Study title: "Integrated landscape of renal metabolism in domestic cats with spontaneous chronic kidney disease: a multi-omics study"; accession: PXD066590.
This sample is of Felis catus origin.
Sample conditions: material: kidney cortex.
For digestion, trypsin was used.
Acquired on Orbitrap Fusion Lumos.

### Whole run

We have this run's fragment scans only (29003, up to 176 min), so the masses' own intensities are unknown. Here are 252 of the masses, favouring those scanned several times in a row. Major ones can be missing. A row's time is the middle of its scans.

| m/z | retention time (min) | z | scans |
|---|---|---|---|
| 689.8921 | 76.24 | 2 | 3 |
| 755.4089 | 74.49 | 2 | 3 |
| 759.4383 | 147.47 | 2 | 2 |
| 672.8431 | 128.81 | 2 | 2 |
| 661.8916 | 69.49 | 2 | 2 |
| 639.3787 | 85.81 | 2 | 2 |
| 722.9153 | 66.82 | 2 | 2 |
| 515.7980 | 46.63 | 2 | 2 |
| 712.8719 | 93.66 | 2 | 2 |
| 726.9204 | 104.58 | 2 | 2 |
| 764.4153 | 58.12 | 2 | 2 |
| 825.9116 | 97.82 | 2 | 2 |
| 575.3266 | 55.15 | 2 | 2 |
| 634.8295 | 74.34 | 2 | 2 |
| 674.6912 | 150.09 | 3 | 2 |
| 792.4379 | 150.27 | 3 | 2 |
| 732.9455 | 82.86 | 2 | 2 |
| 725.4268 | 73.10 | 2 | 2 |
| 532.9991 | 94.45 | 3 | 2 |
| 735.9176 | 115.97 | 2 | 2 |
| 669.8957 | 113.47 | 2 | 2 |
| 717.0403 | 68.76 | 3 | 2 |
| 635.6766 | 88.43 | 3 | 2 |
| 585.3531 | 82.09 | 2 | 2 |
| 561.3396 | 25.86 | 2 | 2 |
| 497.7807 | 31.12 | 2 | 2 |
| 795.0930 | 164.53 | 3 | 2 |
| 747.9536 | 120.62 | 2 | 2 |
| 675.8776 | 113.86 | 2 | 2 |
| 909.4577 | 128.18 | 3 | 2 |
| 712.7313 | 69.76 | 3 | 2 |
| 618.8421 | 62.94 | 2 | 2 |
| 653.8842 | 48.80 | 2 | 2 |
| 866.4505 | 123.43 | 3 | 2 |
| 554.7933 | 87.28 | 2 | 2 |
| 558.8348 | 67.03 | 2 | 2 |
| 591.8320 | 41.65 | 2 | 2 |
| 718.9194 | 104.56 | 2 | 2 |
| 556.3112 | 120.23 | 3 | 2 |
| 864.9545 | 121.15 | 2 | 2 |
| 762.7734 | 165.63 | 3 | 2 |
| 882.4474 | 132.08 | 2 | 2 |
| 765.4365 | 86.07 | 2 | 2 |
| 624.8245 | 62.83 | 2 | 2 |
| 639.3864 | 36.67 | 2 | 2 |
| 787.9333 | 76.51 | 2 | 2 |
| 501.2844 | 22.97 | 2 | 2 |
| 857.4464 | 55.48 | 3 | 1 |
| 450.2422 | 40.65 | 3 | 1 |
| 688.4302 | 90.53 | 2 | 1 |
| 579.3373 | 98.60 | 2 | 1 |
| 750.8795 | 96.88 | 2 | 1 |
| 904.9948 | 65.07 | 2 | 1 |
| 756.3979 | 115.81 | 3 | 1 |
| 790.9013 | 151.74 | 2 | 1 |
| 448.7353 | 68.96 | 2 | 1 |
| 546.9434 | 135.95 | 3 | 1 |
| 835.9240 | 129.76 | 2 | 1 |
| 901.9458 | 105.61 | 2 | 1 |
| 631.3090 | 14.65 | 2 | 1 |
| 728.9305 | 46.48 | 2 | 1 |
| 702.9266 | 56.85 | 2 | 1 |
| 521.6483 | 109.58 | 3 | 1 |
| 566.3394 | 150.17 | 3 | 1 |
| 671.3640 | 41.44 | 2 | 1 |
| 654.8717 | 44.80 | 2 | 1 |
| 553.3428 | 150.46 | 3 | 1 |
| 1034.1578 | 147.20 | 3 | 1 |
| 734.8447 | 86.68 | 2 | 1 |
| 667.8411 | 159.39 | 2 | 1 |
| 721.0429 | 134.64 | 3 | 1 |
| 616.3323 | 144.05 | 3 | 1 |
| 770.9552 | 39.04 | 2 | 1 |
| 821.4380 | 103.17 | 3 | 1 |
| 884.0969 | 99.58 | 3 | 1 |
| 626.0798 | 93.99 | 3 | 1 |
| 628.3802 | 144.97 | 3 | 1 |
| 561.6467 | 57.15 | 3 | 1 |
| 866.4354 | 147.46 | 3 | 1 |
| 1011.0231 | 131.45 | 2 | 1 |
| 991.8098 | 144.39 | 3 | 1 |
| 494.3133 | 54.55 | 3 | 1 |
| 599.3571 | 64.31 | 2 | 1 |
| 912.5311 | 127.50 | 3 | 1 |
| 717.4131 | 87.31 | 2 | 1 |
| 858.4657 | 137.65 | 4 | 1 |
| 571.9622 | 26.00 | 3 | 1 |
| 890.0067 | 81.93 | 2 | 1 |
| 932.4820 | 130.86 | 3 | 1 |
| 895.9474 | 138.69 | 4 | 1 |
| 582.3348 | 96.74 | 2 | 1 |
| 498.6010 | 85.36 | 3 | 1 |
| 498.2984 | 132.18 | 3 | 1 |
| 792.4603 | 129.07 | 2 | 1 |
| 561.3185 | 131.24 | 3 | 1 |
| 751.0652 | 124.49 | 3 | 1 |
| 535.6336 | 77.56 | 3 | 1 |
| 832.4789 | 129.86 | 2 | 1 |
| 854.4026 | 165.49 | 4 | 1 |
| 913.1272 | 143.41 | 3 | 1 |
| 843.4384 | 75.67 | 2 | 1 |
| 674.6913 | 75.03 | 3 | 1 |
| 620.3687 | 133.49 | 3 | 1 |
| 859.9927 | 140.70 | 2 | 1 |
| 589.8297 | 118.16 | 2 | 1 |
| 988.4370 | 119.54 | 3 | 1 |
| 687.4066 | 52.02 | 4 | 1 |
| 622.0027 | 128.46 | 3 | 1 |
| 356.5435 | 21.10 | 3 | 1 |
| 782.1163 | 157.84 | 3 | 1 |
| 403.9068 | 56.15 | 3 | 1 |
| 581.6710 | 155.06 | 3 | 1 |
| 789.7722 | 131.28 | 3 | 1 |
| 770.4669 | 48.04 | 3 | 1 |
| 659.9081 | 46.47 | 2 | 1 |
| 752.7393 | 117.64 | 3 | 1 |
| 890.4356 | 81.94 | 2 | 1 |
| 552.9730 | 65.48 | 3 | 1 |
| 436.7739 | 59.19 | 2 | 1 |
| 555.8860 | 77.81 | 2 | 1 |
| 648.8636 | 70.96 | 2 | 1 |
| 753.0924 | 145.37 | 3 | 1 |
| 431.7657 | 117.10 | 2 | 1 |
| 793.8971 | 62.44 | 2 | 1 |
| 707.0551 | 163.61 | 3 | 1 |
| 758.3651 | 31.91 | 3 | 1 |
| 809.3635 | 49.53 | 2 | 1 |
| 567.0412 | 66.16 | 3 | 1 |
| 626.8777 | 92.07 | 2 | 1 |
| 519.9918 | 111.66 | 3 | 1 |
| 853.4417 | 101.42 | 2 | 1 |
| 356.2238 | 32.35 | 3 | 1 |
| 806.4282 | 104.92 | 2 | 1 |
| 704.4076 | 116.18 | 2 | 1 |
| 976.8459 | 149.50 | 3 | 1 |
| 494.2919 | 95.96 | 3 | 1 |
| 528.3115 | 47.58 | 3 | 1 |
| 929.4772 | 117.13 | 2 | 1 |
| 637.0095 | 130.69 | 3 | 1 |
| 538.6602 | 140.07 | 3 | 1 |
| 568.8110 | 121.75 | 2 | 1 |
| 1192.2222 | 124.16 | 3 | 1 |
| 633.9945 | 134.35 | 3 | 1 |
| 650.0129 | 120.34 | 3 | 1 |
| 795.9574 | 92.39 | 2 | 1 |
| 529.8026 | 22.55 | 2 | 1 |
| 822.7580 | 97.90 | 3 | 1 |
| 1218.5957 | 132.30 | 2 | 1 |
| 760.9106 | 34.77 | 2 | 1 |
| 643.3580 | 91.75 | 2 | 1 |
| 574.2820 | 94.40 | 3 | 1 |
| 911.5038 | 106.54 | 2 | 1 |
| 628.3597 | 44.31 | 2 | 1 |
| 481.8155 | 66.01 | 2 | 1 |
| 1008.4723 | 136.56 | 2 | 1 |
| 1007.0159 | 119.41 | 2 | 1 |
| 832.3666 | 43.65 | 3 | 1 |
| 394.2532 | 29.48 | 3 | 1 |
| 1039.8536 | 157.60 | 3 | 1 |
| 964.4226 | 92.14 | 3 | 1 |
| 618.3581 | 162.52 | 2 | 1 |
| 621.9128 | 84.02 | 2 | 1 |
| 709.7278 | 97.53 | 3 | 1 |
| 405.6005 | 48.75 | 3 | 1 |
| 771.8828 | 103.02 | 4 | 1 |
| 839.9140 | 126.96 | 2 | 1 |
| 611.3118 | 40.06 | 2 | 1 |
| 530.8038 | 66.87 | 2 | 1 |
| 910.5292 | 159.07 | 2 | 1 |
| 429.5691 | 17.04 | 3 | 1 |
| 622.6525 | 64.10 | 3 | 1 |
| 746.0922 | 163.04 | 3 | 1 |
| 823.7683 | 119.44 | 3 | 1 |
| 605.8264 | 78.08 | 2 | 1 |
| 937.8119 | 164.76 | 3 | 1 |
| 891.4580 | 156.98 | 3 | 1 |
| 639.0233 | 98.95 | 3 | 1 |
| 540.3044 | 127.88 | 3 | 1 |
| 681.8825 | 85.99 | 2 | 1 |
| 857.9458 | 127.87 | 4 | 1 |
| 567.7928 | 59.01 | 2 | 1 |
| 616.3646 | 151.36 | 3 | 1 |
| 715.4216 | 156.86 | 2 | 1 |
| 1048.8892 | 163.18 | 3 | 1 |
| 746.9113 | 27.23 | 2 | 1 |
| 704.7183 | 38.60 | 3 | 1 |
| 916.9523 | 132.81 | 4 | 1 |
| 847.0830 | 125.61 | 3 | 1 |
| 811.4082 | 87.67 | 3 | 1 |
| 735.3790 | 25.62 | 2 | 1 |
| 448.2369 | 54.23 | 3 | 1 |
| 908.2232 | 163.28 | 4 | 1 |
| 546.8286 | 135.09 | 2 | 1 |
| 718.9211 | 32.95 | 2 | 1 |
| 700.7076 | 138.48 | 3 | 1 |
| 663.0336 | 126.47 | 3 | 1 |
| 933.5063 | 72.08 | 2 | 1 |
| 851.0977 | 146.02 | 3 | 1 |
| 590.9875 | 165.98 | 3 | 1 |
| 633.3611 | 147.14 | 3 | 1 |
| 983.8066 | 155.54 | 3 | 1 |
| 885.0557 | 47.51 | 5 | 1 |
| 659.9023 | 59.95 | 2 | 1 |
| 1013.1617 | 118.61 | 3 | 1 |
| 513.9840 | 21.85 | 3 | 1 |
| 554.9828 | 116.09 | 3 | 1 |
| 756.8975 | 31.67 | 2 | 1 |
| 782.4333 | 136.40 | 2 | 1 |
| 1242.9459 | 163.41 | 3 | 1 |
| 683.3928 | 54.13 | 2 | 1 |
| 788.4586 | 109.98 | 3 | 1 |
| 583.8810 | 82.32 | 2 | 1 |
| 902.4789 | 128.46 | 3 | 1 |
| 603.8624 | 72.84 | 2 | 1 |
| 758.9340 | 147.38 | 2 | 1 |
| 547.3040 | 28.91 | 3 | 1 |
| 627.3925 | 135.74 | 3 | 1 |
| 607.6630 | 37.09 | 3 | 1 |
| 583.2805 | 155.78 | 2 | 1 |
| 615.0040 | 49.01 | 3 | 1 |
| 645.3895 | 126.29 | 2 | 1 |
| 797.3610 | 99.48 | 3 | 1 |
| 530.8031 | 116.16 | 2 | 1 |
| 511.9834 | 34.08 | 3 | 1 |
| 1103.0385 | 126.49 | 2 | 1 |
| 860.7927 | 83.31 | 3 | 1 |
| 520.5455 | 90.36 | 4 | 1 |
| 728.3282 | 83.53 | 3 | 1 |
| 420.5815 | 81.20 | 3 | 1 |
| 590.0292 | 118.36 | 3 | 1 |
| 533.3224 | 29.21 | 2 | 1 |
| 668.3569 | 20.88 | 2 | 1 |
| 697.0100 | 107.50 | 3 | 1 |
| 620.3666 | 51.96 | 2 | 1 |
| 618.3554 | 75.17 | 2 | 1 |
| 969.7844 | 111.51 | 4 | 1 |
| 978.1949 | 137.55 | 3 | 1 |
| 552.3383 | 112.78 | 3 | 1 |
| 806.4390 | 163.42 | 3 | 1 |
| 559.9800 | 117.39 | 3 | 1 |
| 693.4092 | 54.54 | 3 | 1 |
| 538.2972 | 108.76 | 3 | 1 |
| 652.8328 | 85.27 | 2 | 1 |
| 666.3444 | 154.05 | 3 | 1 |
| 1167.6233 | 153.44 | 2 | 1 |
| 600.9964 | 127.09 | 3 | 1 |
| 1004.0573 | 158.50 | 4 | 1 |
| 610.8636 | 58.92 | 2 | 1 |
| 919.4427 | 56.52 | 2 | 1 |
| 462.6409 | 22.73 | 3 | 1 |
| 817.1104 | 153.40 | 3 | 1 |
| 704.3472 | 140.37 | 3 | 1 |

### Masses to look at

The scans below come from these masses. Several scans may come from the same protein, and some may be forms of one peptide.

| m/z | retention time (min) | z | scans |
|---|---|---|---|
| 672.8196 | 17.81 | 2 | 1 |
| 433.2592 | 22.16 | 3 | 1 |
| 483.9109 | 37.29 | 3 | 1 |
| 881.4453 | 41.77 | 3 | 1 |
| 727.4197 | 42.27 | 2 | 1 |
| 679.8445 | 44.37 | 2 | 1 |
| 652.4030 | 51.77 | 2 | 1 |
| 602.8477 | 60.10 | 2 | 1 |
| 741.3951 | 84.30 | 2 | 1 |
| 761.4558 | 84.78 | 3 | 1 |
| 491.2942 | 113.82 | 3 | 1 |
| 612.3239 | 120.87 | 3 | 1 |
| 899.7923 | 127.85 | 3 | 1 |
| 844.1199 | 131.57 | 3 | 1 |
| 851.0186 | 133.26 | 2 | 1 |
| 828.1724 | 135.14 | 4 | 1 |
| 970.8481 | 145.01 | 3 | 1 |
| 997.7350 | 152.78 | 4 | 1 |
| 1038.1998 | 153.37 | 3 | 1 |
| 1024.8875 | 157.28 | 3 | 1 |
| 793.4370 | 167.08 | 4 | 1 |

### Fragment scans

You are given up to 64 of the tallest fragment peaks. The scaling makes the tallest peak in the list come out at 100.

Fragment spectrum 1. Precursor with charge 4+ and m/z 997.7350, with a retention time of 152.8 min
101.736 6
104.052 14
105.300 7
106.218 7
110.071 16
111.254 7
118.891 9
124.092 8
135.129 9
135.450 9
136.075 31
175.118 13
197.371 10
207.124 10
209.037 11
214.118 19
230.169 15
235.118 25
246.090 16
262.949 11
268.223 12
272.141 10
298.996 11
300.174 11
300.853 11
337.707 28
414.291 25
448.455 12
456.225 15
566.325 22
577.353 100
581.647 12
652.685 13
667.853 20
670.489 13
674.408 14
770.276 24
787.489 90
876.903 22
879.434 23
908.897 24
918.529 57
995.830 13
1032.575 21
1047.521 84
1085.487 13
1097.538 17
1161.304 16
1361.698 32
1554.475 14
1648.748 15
Putative peptide: [TMT6plex]-ALYPLMNVDDLYGTLYVPHDGTM[Oxidation]DPAGTC[Carbamidomethyl]TALTR with an M+1 precursor
Certainty: highly likely
Other contenders: -
Explained peaks: 577.35 b3, 787.49 b5, 1047.52 y10, 918.53 b6, 1361.70 b10, 136.08 Y immonium, 235.12 internal-PH, 414.29 b2, 908.90 y17++, 879.43 y8, 876.90 y17-CH4SO++, 1032.58 b7, 214.12 internal-NV, 110.07 H immonium, 246.09 internal-MN, 1648.75 y30-NH3++, 230.17 intact tag, 456.23 internal-PLMN, 104.05 M immonium, 674.41 b4, 175.12 y1, 207.12 internal-PH-CO

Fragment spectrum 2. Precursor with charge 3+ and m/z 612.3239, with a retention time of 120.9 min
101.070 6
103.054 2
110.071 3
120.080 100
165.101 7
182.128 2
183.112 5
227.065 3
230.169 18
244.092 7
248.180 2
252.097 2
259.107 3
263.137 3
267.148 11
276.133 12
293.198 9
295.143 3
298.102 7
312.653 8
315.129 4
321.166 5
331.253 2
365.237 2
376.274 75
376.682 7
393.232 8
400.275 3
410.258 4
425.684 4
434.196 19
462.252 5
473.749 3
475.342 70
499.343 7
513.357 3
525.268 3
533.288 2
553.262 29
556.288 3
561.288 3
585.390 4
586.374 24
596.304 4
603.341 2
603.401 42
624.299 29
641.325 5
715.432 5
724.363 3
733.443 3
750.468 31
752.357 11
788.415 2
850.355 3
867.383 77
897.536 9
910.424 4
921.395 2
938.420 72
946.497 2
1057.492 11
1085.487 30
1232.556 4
Putative peptide: [TMT6plex]-YC[Carbamidomethyl]AQDAFFQVK[TMT6plex]
Certainty: almost certain
Other contenders: -
Explained peaks: 120.08 F immonium, 867.38 b5, 376.27 y1, 938.42 b6, 475.34 y2, 603.40 y3, 750.47 y4, 1085.49 b7, 553.26 b2, 624.30 b3, 586.37 y3-NH3, 230.17 intact tag, 276.13 internal-FQ, 1057.49 a7, 267.15 internal-FF-CO, 752.36 b4, 897.54 y5, 393.23 b1, 244.09 internal-QD, 101.07 Q immonium, 910.42 a6, 1232.56 b8, 585.39 y3-H2O, 596.30 a3, 315.13 internal-AQD, 724.36 a4, 295.14 internal-FF, 733.44 y4-NH3, 525.27 a2, 850.36 b5-NH3, 921.40 b6-NH3, 365.24 a1

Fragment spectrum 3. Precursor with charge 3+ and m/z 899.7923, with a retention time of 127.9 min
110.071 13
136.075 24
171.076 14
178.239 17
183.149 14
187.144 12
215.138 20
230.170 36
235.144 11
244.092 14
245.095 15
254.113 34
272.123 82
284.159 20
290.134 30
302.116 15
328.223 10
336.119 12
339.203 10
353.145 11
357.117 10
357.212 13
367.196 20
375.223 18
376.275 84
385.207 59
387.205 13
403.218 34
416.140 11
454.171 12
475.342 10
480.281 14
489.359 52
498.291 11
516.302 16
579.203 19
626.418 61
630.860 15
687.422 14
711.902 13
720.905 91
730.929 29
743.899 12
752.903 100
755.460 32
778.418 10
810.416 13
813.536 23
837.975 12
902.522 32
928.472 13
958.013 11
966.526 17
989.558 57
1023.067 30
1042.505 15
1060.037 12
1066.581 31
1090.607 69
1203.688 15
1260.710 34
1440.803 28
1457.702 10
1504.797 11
Putative peptide: TSTLIVYGDQDPM[Oxidation]GLTSFEHLK[TMT6plex]
Certainty: highly likely
Other contenders: -
Explained peaks: 752.90 y11++, 720.91 y11-CH4SO++, 376.28 y1, 272.12 b3-H2O, 1090.61 y7, 626.42 y3, 385.21 b4-H2O, 989.56 y6, 489.36 y2, 230.17 intact tag, 1260.71 y9, 403.22 b4, 902.52 y5, 755.46 y4, 290.13 b3, 1440.80 y11-CH4SO, 136.08 Y immonium, 215.14 internal-TL, 375.22 a4, 516.30 b5, 630.86 y9++, 245.10 internal-PM[Oxidation], 302.12 internal-PM[Oxidation]G, 1203.69 y8, 244.09 internal-DQ, 171.08 b2-H2O, 110.07 H immonium, 810.42 y12++, 336.12 internal-YGD, 187.14 internal-TL-CO, 743.90 y11-H2O++, 498.29 b5-H2O, 1504.80 y11, 416.14 internal-GDQD, 328.22 internal-TLI, 778.42 y12-CH4SO++

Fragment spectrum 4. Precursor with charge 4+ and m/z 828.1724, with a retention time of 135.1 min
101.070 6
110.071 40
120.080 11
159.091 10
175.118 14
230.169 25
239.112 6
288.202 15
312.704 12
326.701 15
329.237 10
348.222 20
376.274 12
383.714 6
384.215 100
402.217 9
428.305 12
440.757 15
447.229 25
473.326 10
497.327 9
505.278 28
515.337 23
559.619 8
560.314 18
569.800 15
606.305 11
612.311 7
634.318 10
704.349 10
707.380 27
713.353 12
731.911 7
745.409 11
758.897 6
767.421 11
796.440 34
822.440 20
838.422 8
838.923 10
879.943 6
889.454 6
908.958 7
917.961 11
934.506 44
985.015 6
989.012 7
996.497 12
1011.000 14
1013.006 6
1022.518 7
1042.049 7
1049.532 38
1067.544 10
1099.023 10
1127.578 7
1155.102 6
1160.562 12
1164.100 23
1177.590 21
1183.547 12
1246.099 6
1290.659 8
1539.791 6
Putative peptide: [TMT6plex]-VVSHDLEEETGLHTGWIQN[Deamidated]GGLFIASNR
Certainty: highly likely
Other contenders: -
Explained peaks: 384.22 b5++, 934.51 y9, 110.07 H immonium, 1049.53 y10, 505.28 b7++, 707.38 y6, 447.23 y4, 230.17 intact tag, 515.34 b3, 1177.59 y11, 560.31 y5, 326.70 b4++, 440.76 b6++, 569.80 b8++, 175.12 y1, 428.31 b2, 713.35 b11++, 1160.56 y11-NH3, 120.08 F immonium, 767.42 b5, 704.35 b11-H2O++, 159.09 W immonium, 838.92 b13++ isotope, 634.32 b9++, 329.24 b1, 497.33 b3-H2O, 838.42 b13++, 101.07 Q immonium, 239.11 internal-HT, 879.94 b14-H2O++, 1013.01 y19-H2O++

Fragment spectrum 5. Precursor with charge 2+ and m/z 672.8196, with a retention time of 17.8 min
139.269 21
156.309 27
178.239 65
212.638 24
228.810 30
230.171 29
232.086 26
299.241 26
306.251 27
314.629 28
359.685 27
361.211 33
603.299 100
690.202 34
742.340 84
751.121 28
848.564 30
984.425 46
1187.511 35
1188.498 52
Putative peptide: [TMT6plex]-MHEDHAYGR
Certainty: highly likely
Other contenders: -
Explained peaks: 603.30 y5, 742.34 b4, 984.43 y8, 361.21 b1, 230.17 intact tag

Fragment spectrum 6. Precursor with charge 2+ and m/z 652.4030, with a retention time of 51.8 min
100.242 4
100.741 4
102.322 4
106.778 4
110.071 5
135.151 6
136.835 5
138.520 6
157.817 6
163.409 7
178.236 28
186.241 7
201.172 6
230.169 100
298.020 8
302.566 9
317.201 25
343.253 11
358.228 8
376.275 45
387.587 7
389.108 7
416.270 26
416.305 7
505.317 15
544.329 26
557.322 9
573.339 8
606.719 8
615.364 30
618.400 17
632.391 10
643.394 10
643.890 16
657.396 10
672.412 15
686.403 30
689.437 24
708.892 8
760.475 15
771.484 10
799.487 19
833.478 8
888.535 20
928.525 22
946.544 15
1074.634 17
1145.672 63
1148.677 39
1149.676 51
Putative peptide: [TMT6plex]-SVQAALEK[TMT6plex]
Certainty: almost certain
Other contenders: -
Explained peaks: 230.17 intact tag, 376.28 y1, 615.36 b4, 686.40 b5, 544.33 b3, 416.27 b2, 317.20 b1, 689.44 y4, 928.53 b7, 888.54 y6, 799.49 b6, 618.40 y3, 643.89 precursor-NH3++, 760.48 y5, 505.32 y2, 672.41 y4-NH3, 643.39 precursor-H2O++

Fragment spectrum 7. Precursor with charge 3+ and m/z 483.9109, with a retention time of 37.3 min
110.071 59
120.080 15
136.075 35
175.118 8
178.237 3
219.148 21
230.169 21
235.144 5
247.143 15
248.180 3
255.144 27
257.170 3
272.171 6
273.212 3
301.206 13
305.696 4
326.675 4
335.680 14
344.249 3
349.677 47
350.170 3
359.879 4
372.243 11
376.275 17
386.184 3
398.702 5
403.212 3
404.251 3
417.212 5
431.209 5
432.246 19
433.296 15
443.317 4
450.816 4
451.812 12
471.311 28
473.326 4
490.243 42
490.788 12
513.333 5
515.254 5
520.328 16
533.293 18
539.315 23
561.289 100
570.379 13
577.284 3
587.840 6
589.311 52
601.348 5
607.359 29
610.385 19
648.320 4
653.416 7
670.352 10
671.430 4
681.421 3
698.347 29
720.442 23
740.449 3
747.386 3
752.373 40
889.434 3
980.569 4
Putative peptide: [TMT6plex]-AMEHYVSMPR
Certainty: almost certain
Other contenders: -
Explained peaks: 561.29 b3, 110.07 H immonium, 589.31 y5, 349.68 b4++, 490.24 y4, 752.37 y6, 136.08 Y immonium, 698.35 b4, 255.14 y2-NH3, 230.17 intact tag, 432.25 b2, 533.29 a3, 301.21 b1, 670.35 a4, 175.12 y1, 272.17 y2, 431.21 b5++, 515.25 b7-H2O++, 350.17 internal-YVS, 273.21 a1, 403.21 y3, 404.25 a2, 386.18 y3-NH3, 889.43 y7

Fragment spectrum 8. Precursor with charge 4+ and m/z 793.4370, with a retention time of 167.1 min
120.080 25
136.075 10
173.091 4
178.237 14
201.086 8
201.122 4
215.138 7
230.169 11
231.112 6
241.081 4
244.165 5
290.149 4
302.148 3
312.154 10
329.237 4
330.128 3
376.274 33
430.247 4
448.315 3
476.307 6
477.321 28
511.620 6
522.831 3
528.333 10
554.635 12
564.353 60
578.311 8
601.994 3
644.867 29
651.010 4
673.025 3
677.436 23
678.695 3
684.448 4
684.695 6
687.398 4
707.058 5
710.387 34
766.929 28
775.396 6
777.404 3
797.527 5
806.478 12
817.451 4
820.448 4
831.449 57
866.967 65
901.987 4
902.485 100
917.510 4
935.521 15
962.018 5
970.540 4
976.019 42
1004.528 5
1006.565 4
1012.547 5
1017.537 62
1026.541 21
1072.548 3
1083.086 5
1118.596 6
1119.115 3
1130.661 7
Putative peptide: [TMT6plex]-VFPNK[TMT6plex]EDMLEAAFTLAEEISTK[TMT6plex]
Certainty: almost certain
Other contenders: -
Explained peaks: 902.49 b12++, 866.97 b11++, 1017.54 b14-H2O++, 564.35 y3, 831.45 b10++, 976.02 b13++, 710.39 b8++, 376.27 y1, 644.87 b7++, 477.32 y2, 766.93 b9++, 120.08 F immonium, 677.44 y4, 1026.54 b14++, 935.52 y6, 806.48 y5, 230.17 intact tag, 201.09 internal-EA, 215.14 internal-TL, 1118.60 b16++, 476.31 b2, 1083.09 b15++, 329.24 b1, 173.09 internal-EA-CO, 917.51 y6-H2O, 290.15 internal-AAF, 687.40 b4, 1006.57 y7, 201.12 internal-IS, 522.83 b5++, 448.32 a2, 330.13 internal-AEE

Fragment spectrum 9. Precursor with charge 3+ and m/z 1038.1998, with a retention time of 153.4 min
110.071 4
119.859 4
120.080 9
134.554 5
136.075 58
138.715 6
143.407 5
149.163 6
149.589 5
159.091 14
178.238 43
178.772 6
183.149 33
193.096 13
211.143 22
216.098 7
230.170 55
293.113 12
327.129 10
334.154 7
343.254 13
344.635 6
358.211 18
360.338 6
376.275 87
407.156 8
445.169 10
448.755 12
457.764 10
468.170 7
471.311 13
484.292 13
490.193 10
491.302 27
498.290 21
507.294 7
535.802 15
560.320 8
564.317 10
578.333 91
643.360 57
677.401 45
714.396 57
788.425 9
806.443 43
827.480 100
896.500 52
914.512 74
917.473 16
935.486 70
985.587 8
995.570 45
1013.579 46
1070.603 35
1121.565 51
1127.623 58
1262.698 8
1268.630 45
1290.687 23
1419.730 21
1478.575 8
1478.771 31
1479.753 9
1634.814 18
Putative peptide: [TMT6plex]-LQGDALSVGGYETNPIFWEEVSDK[TMT6plex]
Certainty: almost certain
Other contenders: -
Explained peaks: 827.48 b6, 578.33 y3, 376.28 y1, 914.51 b7, 935.49 y6, 136.08 Y immonium, 1127.62 b10, 714.40 b5, 643.36 b4, 230.17 intact tag, 896.50 b7-H2O, 1121.57 y7, 1013.58 b8, 995.57 b8-H2O, 677.40 y4, 1268.63 y8, 806.44 y5, 1070.60 b9, 183.15 internal-PI-CO, 1478.77 y10, 491.30 y2, 1290.69 b11, 211.14 internal-PI, 1419.73 b12, 1634.81 b14, 358.21 internal-PIF, 917.47 y6-H2O, 159.09 W immonium, 343.25 b1, 471.31 b2, 293.11 internal-YE, 445.17 internal-WEE, 788.43 y5-H2O, 120.08 F immonium, 560.32 y3-H2O, 407.16 internal-GGYE, 1262.70 a11, 985.59 a8, 334.15 internal-FW, 216.10 internal-TN

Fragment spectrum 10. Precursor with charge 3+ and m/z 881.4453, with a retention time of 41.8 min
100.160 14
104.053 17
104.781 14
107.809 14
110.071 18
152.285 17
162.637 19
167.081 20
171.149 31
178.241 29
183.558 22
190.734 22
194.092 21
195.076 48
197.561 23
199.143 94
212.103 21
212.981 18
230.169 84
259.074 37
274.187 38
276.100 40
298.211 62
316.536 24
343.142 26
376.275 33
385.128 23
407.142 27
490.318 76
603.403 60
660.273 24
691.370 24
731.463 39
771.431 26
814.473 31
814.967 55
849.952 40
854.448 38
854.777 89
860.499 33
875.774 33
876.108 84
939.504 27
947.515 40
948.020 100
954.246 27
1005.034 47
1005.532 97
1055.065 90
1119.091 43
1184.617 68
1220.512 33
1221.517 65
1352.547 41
Putative peptide: unassigned

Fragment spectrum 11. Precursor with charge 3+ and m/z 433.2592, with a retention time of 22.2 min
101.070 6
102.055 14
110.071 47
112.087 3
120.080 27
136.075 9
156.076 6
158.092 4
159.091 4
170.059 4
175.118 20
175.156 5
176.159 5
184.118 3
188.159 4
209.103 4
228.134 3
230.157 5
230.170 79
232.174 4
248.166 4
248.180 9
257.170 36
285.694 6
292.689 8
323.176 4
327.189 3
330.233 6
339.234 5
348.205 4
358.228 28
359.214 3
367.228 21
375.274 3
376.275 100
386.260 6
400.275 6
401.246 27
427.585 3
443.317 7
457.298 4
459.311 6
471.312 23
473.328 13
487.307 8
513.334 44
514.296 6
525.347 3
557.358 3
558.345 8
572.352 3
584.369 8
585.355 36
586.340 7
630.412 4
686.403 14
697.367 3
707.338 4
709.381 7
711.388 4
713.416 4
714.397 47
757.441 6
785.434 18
Putative peptide: [TMT6plex]-QLNEAHK[TMT6plex]
Certainty: almost certain
Other contenders: -
Explained peaks: 376.28 y1, 230.17 intact tag, 714.40 b4, 110.07 H immonium, 513.33 y2, 585.36 b3, 257.17 y2++, 358.23 b1, 471.31 b2, 785.43 b5, 686.40 a4, 102.06 E immonium, 584.37 y3, 292.69 y3++, 443.32 a2, 330.23 a1, 757.44 a5, 101.07 Q immonium, 348.21 y4-H2O++, 209.10 internal-AH, 713.42 y4, 228.13 internal-LN, 427.59 precursor-NH3+++, 557.36 a3, 697.37 b4-NH3

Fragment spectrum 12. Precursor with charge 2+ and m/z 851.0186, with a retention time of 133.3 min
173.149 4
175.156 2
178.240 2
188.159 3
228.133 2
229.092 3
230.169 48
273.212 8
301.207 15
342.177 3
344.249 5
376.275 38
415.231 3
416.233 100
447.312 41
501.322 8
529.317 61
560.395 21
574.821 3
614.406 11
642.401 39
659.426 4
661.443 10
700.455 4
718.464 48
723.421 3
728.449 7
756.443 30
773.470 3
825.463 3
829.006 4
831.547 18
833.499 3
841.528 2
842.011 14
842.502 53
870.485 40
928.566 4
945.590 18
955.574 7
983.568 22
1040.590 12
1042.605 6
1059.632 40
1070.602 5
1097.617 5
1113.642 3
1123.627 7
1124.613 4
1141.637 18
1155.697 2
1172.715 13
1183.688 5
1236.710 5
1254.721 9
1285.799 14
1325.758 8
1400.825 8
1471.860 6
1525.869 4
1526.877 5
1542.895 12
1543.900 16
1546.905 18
Putative peptide: [TMT6plex]-ADLINNLGTIAK[TMT6plex]
Certainty: almost certain
Other contenders: -
Explained peaks: 416.23 b2, 529.32 b3, 842.50 precursor-NH3++, 718.46 y5, 230.17 intact tag, 447.31 y2, 870.49 b6, 1059.63 y8, 642.40 b4, 376.28 y1, 756.44 b5, 983.57 b7, 560.40 y3, 831.55 y6, 945.59 y7, 1141.64 b9, 301.21 b1, 842.01 precursor-H2O++, 1285.80 y10, 1172.72 y9, 1040.59 b8, 614.41 a4, 661.44 y4, 1254.72 b10, 501.32 a3, 273.21 a1, 1400.83 y11, 1325.76 b11, 1123.63 b9-H2O, 955.57 a7, 728.45 a5, 1042.61 y8-NH3, 1236.71 b10-H2O, 928.57 y7-NH3, 1124.61 b9-NH3, 700.46 y5-H2O, 1113.64 a9, 229.09 internal-NN, 342.18 internal-INN, 1155.70 y9-NH3, 228.13 internal-IN

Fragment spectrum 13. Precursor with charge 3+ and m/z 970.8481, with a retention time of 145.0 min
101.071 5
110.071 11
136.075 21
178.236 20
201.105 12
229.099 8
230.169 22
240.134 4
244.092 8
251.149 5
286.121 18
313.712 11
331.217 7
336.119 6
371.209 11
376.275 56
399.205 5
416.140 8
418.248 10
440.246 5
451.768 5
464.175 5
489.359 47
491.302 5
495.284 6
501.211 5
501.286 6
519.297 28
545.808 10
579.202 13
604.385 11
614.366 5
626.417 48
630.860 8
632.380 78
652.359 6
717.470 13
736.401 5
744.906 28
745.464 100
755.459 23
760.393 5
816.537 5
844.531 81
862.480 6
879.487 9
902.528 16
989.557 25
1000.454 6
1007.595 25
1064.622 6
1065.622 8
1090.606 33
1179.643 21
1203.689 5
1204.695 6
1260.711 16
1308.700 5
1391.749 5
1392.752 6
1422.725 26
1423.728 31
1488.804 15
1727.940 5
Relative to scan 3, the neutral mass is about 213.17 Da heavier. The peaks in common include scan 3's y3, y4, y5, y6, y7, y8, y9 and y9++.
Putative peptide: [TMT6plex]-TSTLIVYGDQDPMGLTSFEHLK[TMT6plex]
Certainty: almost certain
Other contenders: -
Explained peaks: 745.46 b5, 844.53 b6, 632.38 b4, 376.28 y1, 626.42 y3, 489.36 y2, 1090.61 y7, 1423.73 b11 isotope, 519.30 b3, 744.91 y11++, 1422.73 b11, 989.56 y6, 1007.60 b7, 755.46 y4, 230.17 intact tag, 136.08 Y immonium, 1179.64 b9, 286.12 internal-PMG, 1260.71 y9, 902.53 y5, 1488.80 y11, 717.47 a5, 201.11 internal-PM-CO, 110.07 H immonium, 313.71 y3++, 604.39 a4, 545.81 y7++, 418.25 b2, 244.09 internal-DQ, 630.86 y9++, 229.10 internal-PM, 416.14 internal-GDQD, 331.22 b1, 1204.70 y8 isotope, 495.28 y6++, 1392.75 y10 isotope, 1064.62 b8, 336.12 internal-YGD, 501.29 b3-H2O, 1391.75 y10, 614.37 b4-H2O, 816.54 a6, 101.07 Q immonium, 399.21 internal-PMGL, 491.30 a3, 251.15 internal-HL, 501.21 internal-SFEH, 464.18 internal-YGDQ, 1203.69 y8, 451.77 y5++

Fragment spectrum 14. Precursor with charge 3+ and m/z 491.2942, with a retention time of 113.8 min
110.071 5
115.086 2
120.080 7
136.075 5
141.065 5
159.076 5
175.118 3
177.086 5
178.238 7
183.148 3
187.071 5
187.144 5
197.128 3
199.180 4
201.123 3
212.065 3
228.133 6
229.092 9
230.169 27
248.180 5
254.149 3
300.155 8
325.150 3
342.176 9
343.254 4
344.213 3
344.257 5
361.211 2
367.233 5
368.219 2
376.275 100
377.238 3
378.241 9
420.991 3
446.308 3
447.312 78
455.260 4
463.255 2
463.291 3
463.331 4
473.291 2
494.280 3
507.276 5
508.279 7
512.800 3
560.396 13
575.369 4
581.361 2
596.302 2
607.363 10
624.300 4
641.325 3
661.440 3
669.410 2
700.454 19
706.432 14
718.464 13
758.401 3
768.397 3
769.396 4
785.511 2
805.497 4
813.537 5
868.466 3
Compared with scan 12, this peptide measures about 229.16 Da lighter. Recurring here: scan 12's y1, y2, y3, y4 and y5. Moved by the same mass: scan 12's b2 to 187.07, b3 to 300.16, b6 to 641.33.
Putative peptide: ADLINNLGTIAK[TMT6plex]
Certainty: almost certain
Other contenders: -
Explained peaks: 376.28 y1, 447.31 y2, 230.17 intact tag, 700.45 y5-H2O, 560.40 y3, 718.46 y5, 229.09 internal-NN, 342.18 internal-INN, 300.16 b3, 228.13 internal-IN, 159.08 a2, 187.07 b2, 813.54 y6-H2O, 624.30 b6-NH3, 455.26 internal-LINN, 641.33 b6, 661.44 y4

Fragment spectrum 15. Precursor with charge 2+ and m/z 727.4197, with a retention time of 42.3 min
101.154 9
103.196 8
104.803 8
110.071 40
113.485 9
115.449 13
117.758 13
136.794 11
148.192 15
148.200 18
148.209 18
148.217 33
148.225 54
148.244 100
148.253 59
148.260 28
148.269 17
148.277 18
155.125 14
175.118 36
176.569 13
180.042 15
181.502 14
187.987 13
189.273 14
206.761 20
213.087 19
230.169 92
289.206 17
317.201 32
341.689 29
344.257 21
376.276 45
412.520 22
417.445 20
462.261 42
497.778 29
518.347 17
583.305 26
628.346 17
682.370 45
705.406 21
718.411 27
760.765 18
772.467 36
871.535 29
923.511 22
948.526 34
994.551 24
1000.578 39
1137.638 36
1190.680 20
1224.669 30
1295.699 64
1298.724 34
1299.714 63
Putative peptide: [TMT6plex]-SHEVIQALTAR
Certainty: almost certain
Other contenders: -
Explained peaks: 230.17 intact tag, 682.37 b4, 462.26 b6++, 110.07 H immonium, 1000.58 y9, 772.47 y7, 175.12 y1, 1137.64 y10, 317.20 b1, 497.78 b7++, 871.54 y8, 718.41 precursor-H2O++, 583.31 b3, 994.55 b7, 923.51 b6, 1190.68 b9-H2O, 289.21 a1

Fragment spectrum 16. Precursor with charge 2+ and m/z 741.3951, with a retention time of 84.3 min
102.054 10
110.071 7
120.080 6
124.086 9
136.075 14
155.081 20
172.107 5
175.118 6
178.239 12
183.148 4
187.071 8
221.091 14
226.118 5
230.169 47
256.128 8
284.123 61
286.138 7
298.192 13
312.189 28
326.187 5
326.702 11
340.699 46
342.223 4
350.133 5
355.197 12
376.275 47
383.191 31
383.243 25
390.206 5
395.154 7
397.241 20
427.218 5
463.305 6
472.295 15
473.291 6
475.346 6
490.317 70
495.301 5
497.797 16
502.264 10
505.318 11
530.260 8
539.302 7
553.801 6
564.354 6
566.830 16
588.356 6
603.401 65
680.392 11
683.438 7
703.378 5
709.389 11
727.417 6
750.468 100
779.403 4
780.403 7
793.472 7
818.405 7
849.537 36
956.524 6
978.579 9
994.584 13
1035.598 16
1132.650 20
Putative peptide: YGEPGEVFINK[TMT6plex]
Certainty: almost certain
Other contenders: -
Explained peaks: 750.47 y4, 490.32 y2, 603.40 y3, 284.12 internal-GEP, 376.28 y1, 230.17 intact tag, 849.54 y5, 383.19 internal-PGEV, 1132.65 y8, 155.08 internal-PG, 566.83 y8++, 1035.60 y7, 136.08 Y immonium, 221.09 b2, 102.05 E immonium, 978.58 y6, 187.07 internal-GE, 530.26 internal-PGEVF, 286.14 internal-GEV, 473.29 y2-NH3, 120.08 F immonium, 350.13 b3

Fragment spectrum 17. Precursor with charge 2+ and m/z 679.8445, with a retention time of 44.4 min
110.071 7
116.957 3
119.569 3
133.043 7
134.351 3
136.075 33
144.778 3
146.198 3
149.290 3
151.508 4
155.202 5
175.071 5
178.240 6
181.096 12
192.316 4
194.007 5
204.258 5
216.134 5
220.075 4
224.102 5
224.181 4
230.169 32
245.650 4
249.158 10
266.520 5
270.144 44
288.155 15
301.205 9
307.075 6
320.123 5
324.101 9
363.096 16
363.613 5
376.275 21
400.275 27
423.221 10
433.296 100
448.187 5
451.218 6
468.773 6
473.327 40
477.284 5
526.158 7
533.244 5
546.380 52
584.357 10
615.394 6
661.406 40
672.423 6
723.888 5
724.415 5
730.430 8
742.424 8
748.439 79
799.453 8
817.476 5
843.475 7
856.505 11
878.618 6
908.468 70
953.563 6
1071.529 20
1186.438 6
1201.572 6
Putative peptide: SSLYC[Carbamidomethyl]SDIGK[TMT6plex]
Certainty: almost certain
Other contenders: -
Explained peaks: 433.30 y2, 748.44 y5, 908.47 y6, 546.38 y3, 270.14 b3-H2O, 661.41 y4, 136.08 Y immonium, 230.17 intact tag, 376.28 y1, 1071.53 y7, 363.10 internal-C[Carbamidomethyl]SD, 288.16 b3, 423.22 a4, 324.10 internal-YC[Carbamidomethyl], 730.43 y5-H2O, 133.04 C(cam) immonium, 526.16 internal-YC[Carbamidomethyl]SD, 451.22 b4, 175.07 b2

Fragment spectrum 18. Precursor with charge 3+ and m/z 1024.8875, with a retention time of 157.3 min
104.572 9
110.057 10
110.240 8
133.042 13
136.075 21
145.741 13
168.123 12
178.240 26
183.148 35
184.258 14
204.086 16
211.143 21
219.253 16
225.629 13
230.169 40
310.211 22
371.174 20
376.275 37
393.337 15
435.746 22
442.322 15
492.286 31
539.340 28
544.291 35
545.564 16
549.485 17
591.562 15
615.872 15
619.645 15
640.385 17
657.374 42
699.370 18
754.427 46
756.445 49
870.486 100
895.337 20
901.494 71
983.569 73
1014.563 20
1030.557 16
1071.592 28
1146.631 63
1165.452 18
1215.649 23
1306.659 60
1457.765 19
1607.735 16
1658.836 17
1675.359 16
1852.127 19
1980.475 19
Putative peptide: [TMT6plex]-GQELVNIYC[Carbamidomethyl]PIVISDAGLFNTYK[TMT6plex]
Certainty: almost certain
Other contenders: -
Explained peaks: 870.49 b6, 983.57 b7, 901.49 y5, 1146.63 b8, 1306.66 b9, 756.45 b5, 754.43 y4, 657.37 b4, 230.17 intact tag, 376.28 y1, 544.29 b3, 183.15 internal-PI-CO, 539.34 y2, 1071.59 y7, 310.21 internal-PIV, 211.14 internal-PI, 136.08 Y immonium, 371.17 internal-C[Carbamidomethyl]PI, 1457.77 y11, 640.39 y3, 133.04 C(cam) immonium

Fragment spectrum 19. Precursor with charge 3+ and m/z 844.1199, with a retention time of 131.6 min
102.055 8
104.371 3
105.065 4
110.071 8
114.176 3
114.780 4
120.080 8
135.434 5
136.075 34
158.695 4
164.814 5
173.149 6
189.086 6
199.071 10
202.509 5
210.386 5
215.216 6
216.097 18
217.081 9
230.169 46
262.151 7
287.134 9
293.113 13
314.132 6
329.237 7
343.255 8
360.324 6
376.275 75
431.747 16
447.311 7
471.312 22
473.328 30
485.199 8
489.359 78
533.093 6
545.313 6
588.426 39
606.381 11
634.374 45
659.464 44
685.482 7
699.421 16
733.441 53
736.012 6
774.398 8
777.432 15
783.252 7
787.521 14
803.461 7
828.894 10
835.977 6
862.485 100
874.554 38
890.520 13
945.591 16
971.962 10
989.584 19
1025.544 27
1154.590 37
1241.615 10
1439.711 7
Putative peptide: [TMT6plex]-GLAYVEYESESQASQAVLK[TMT6plex]
Certainty: almost certain
Other contenders: -
Explained peaks: 862.49 b6, 489.36 y2, 376.28 y1, 733.44 b5, 230.17 intact tag, 634.37 b4, 659.46 y4, 588.43 y3, 874.55 y6, 1154.59 b8, 136.08 Y immonium, 1025.54 b7, 471.31 b3, 216.10 internal-SQ, 945.59 y7, 787.52 y5, 293.11 internal-EY, 606.38 a4, 1241.62 b9, 199.07 internal-ES-H2O, 217.08 internal-ES, 287.13 internal-SQA, 102.06 E immonium, 189.09 internal-ES-CO

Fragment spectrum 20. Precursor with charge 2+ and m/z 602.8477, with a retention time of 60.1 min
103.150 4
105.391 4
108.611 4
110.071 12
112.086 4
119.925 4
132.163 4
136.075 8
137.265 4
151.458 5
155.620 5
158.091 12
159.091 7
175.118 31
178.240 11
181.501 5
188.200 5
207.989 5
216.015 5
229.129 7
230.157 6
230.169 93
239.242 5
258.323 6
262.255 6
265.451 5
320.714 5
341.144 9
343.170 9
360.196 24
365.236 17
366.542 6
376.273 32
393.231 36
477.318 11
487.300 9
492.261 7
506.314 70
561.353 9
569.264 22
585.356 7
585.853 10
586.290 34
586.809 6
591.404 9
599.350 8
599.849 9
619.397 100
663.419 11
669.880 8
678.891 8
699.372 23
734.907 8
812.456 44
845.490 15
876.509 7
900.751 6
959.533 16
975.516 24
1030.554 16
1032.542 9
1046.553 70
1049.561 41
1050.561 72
Putative peptide: [TMT6plex]-YLLPENAR
Certainty: almost certain
Other contenders: -
Explained peaks: 619.40 b3, 230.17 intact tag, 506.31 b2, 812.46 y7, 393.23 b1, 586.29 y5, 175.12 y1, 360.20 y3, 699.37 y6, 569.26 y5-NH3, 365.24 a1, 959.53 b6, 845.49 b5, 158.09 y1-NH3, 341.14 internal-PEN, 343.17 y3-NH3, 591.40 a3, 136.08 Y immonium, 229.13 y2-NH3, 112.09 R-NH3 immonium

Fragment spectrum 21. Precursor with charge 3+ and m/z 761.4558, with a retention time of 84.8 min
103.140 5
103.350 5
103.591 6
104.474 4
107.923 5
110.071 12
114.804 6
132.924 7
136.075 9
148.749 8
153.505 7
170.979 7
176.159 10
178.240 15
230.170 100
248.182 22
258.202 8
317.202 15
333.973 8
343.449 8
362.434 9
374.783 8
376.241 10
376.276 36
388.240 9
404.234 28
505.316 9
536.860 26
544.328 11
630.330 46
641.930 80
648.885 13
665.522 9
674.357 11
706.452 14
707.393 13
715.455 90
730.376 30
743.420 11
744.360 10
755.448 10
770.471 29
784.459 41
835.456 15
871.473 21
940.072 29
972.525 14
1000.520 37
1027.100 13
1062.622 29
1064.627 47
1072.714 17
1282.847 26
Putative peptide: [TMT6plex]-SSPEIQEPIK[TMT6plex]PLEK[TMT6plex]
Certainty: almost certain
Other contenders: -
Explained peaks: 230.17 intact tag, 715.46 y4, 641.93 y7++, 630.33 b4, 784.46 b10++, 1000.52 b7, 376.28 y1, 940.07 y12++, 404.23 b2, 536.86 y5++, 1282.85 y7, 871.47 b6, 1072.71 y5, 317.20 b1, 972.53 a7, 706.45 y8++, 743.42 b5, 755.45 precursor-H2O+++, 376.24 a2, 505.32 y2

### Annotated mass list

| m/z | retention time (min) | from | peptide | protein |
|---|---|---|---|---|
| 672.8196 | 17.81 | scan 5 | [TMT6plex]-MHEDHAYGR | SARDH |
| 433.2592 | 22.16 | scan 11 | [TMT6plex]-QLNEAHK[TMT6plex] | IPO7 |
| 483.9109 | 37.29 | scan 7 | [TMT6plex]-AMEHYVSMPR | RETSAT |
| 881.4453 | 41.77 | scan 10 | unknown | - |
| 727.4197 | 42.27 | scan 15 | [TMT6plex]-SHEVIQALTAR | GTPBP3 |
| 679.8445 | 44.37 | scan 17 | SSLYC[Carbamidomethyl]SDIGK[TMT6plex] | DHTKD1 |
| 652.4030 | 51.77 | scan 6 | [TMT6plex]-SVQAALEK[TMT6plex] | ECH1 |
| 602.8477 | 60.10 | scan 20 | [TMT6plex]-YLLPENAR | RETSAT |
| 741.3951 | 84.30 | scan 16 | YGEPGEVFINK[TMT6plex] | SFPQ |
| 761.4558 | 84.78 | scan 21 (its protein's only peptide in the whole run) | [TMT6plex]-SSPEIQEPIK[TMT6plex]PLEK[TMT6plex] | RELCH (rests on one peptide) |
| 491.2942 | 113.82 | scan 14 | ADLINNLGTIAK[TMT6plex] | HSP90AA1 |
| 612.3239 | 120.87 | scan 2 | [TMT6plex]-YC[Carbamidomethyl]AQDAFFQVK[TMT6plex] | ECH1 |
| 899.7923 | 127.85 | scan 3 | TSTLIVYGDQDPM[Oxidation]GLTSFEHLK[TMT6plex] | ABHD14B |
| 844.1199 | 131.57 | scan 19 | [TMT6plex]-GLAYVEYESESQASQAVLK[TMT6plex] | SART3 |
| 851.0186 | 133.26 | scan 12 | [TMT6plex]-ADLINNLGTIAK[TMT6plex] | HSP90AA1 |
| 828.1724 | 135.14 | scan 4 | [TMT6plex]-VVSHDLEEETGLHTGWIQN[Deamidated]GGLFIASNR | SARDH |
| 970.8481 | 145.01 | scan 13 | [TMT6plex]-TSTLIVYGDQDPMGLTSFEHLK[TMT6plex] | ABHD14B |
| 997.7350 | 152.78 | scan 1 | [TMT6plex]-ALYPLMNVDDLYGTLYVPHDGTM[Oxidation]DPAGTC[Carbamidomethyl]TALTR with an M+1 precursor | SARDH |
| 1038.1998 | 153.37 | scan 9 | [TMT6plex]-LQGDALSVGGYETNPIFWEEVSDK[TMT6plex] | SARDH |
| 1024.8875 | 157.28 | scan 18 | [TMT6plex]-GQELVNIYC[Carbamidomethyl]PIVISDAGLFNTYK[TMT6plex] | RETSAT |
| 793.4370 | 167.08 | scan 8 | [TMT6plex]-VFPNK[TMT6plex]EDMLEAAFTLAEEISTK[TMT6plex] | ECH1 |

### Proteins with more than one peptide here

- Scans 1, 4, 5 and 9: 4 peptides of Sarcosine dehydrogenase (SARDH, A0ABI7VTS0). These scans cover residues 202-229, 259-292, 391-414 and 602-610 of its 988 residues.
- Scans 2, 6 and 8: 3 peptides of Enoyl-CoA hydratase 1 (ECH1, A0ABI8AAK7). These scans cover residues 178-188, 238-259 and 302-309 of its 320 residues.
- Scans 7, 18 and 20: 3 peptides of All-trans-retinol 13,14-reductase (RETSAT, A0ABI7W0M5). These scans cover residues 342-372 and 422-431 of its 611 residues.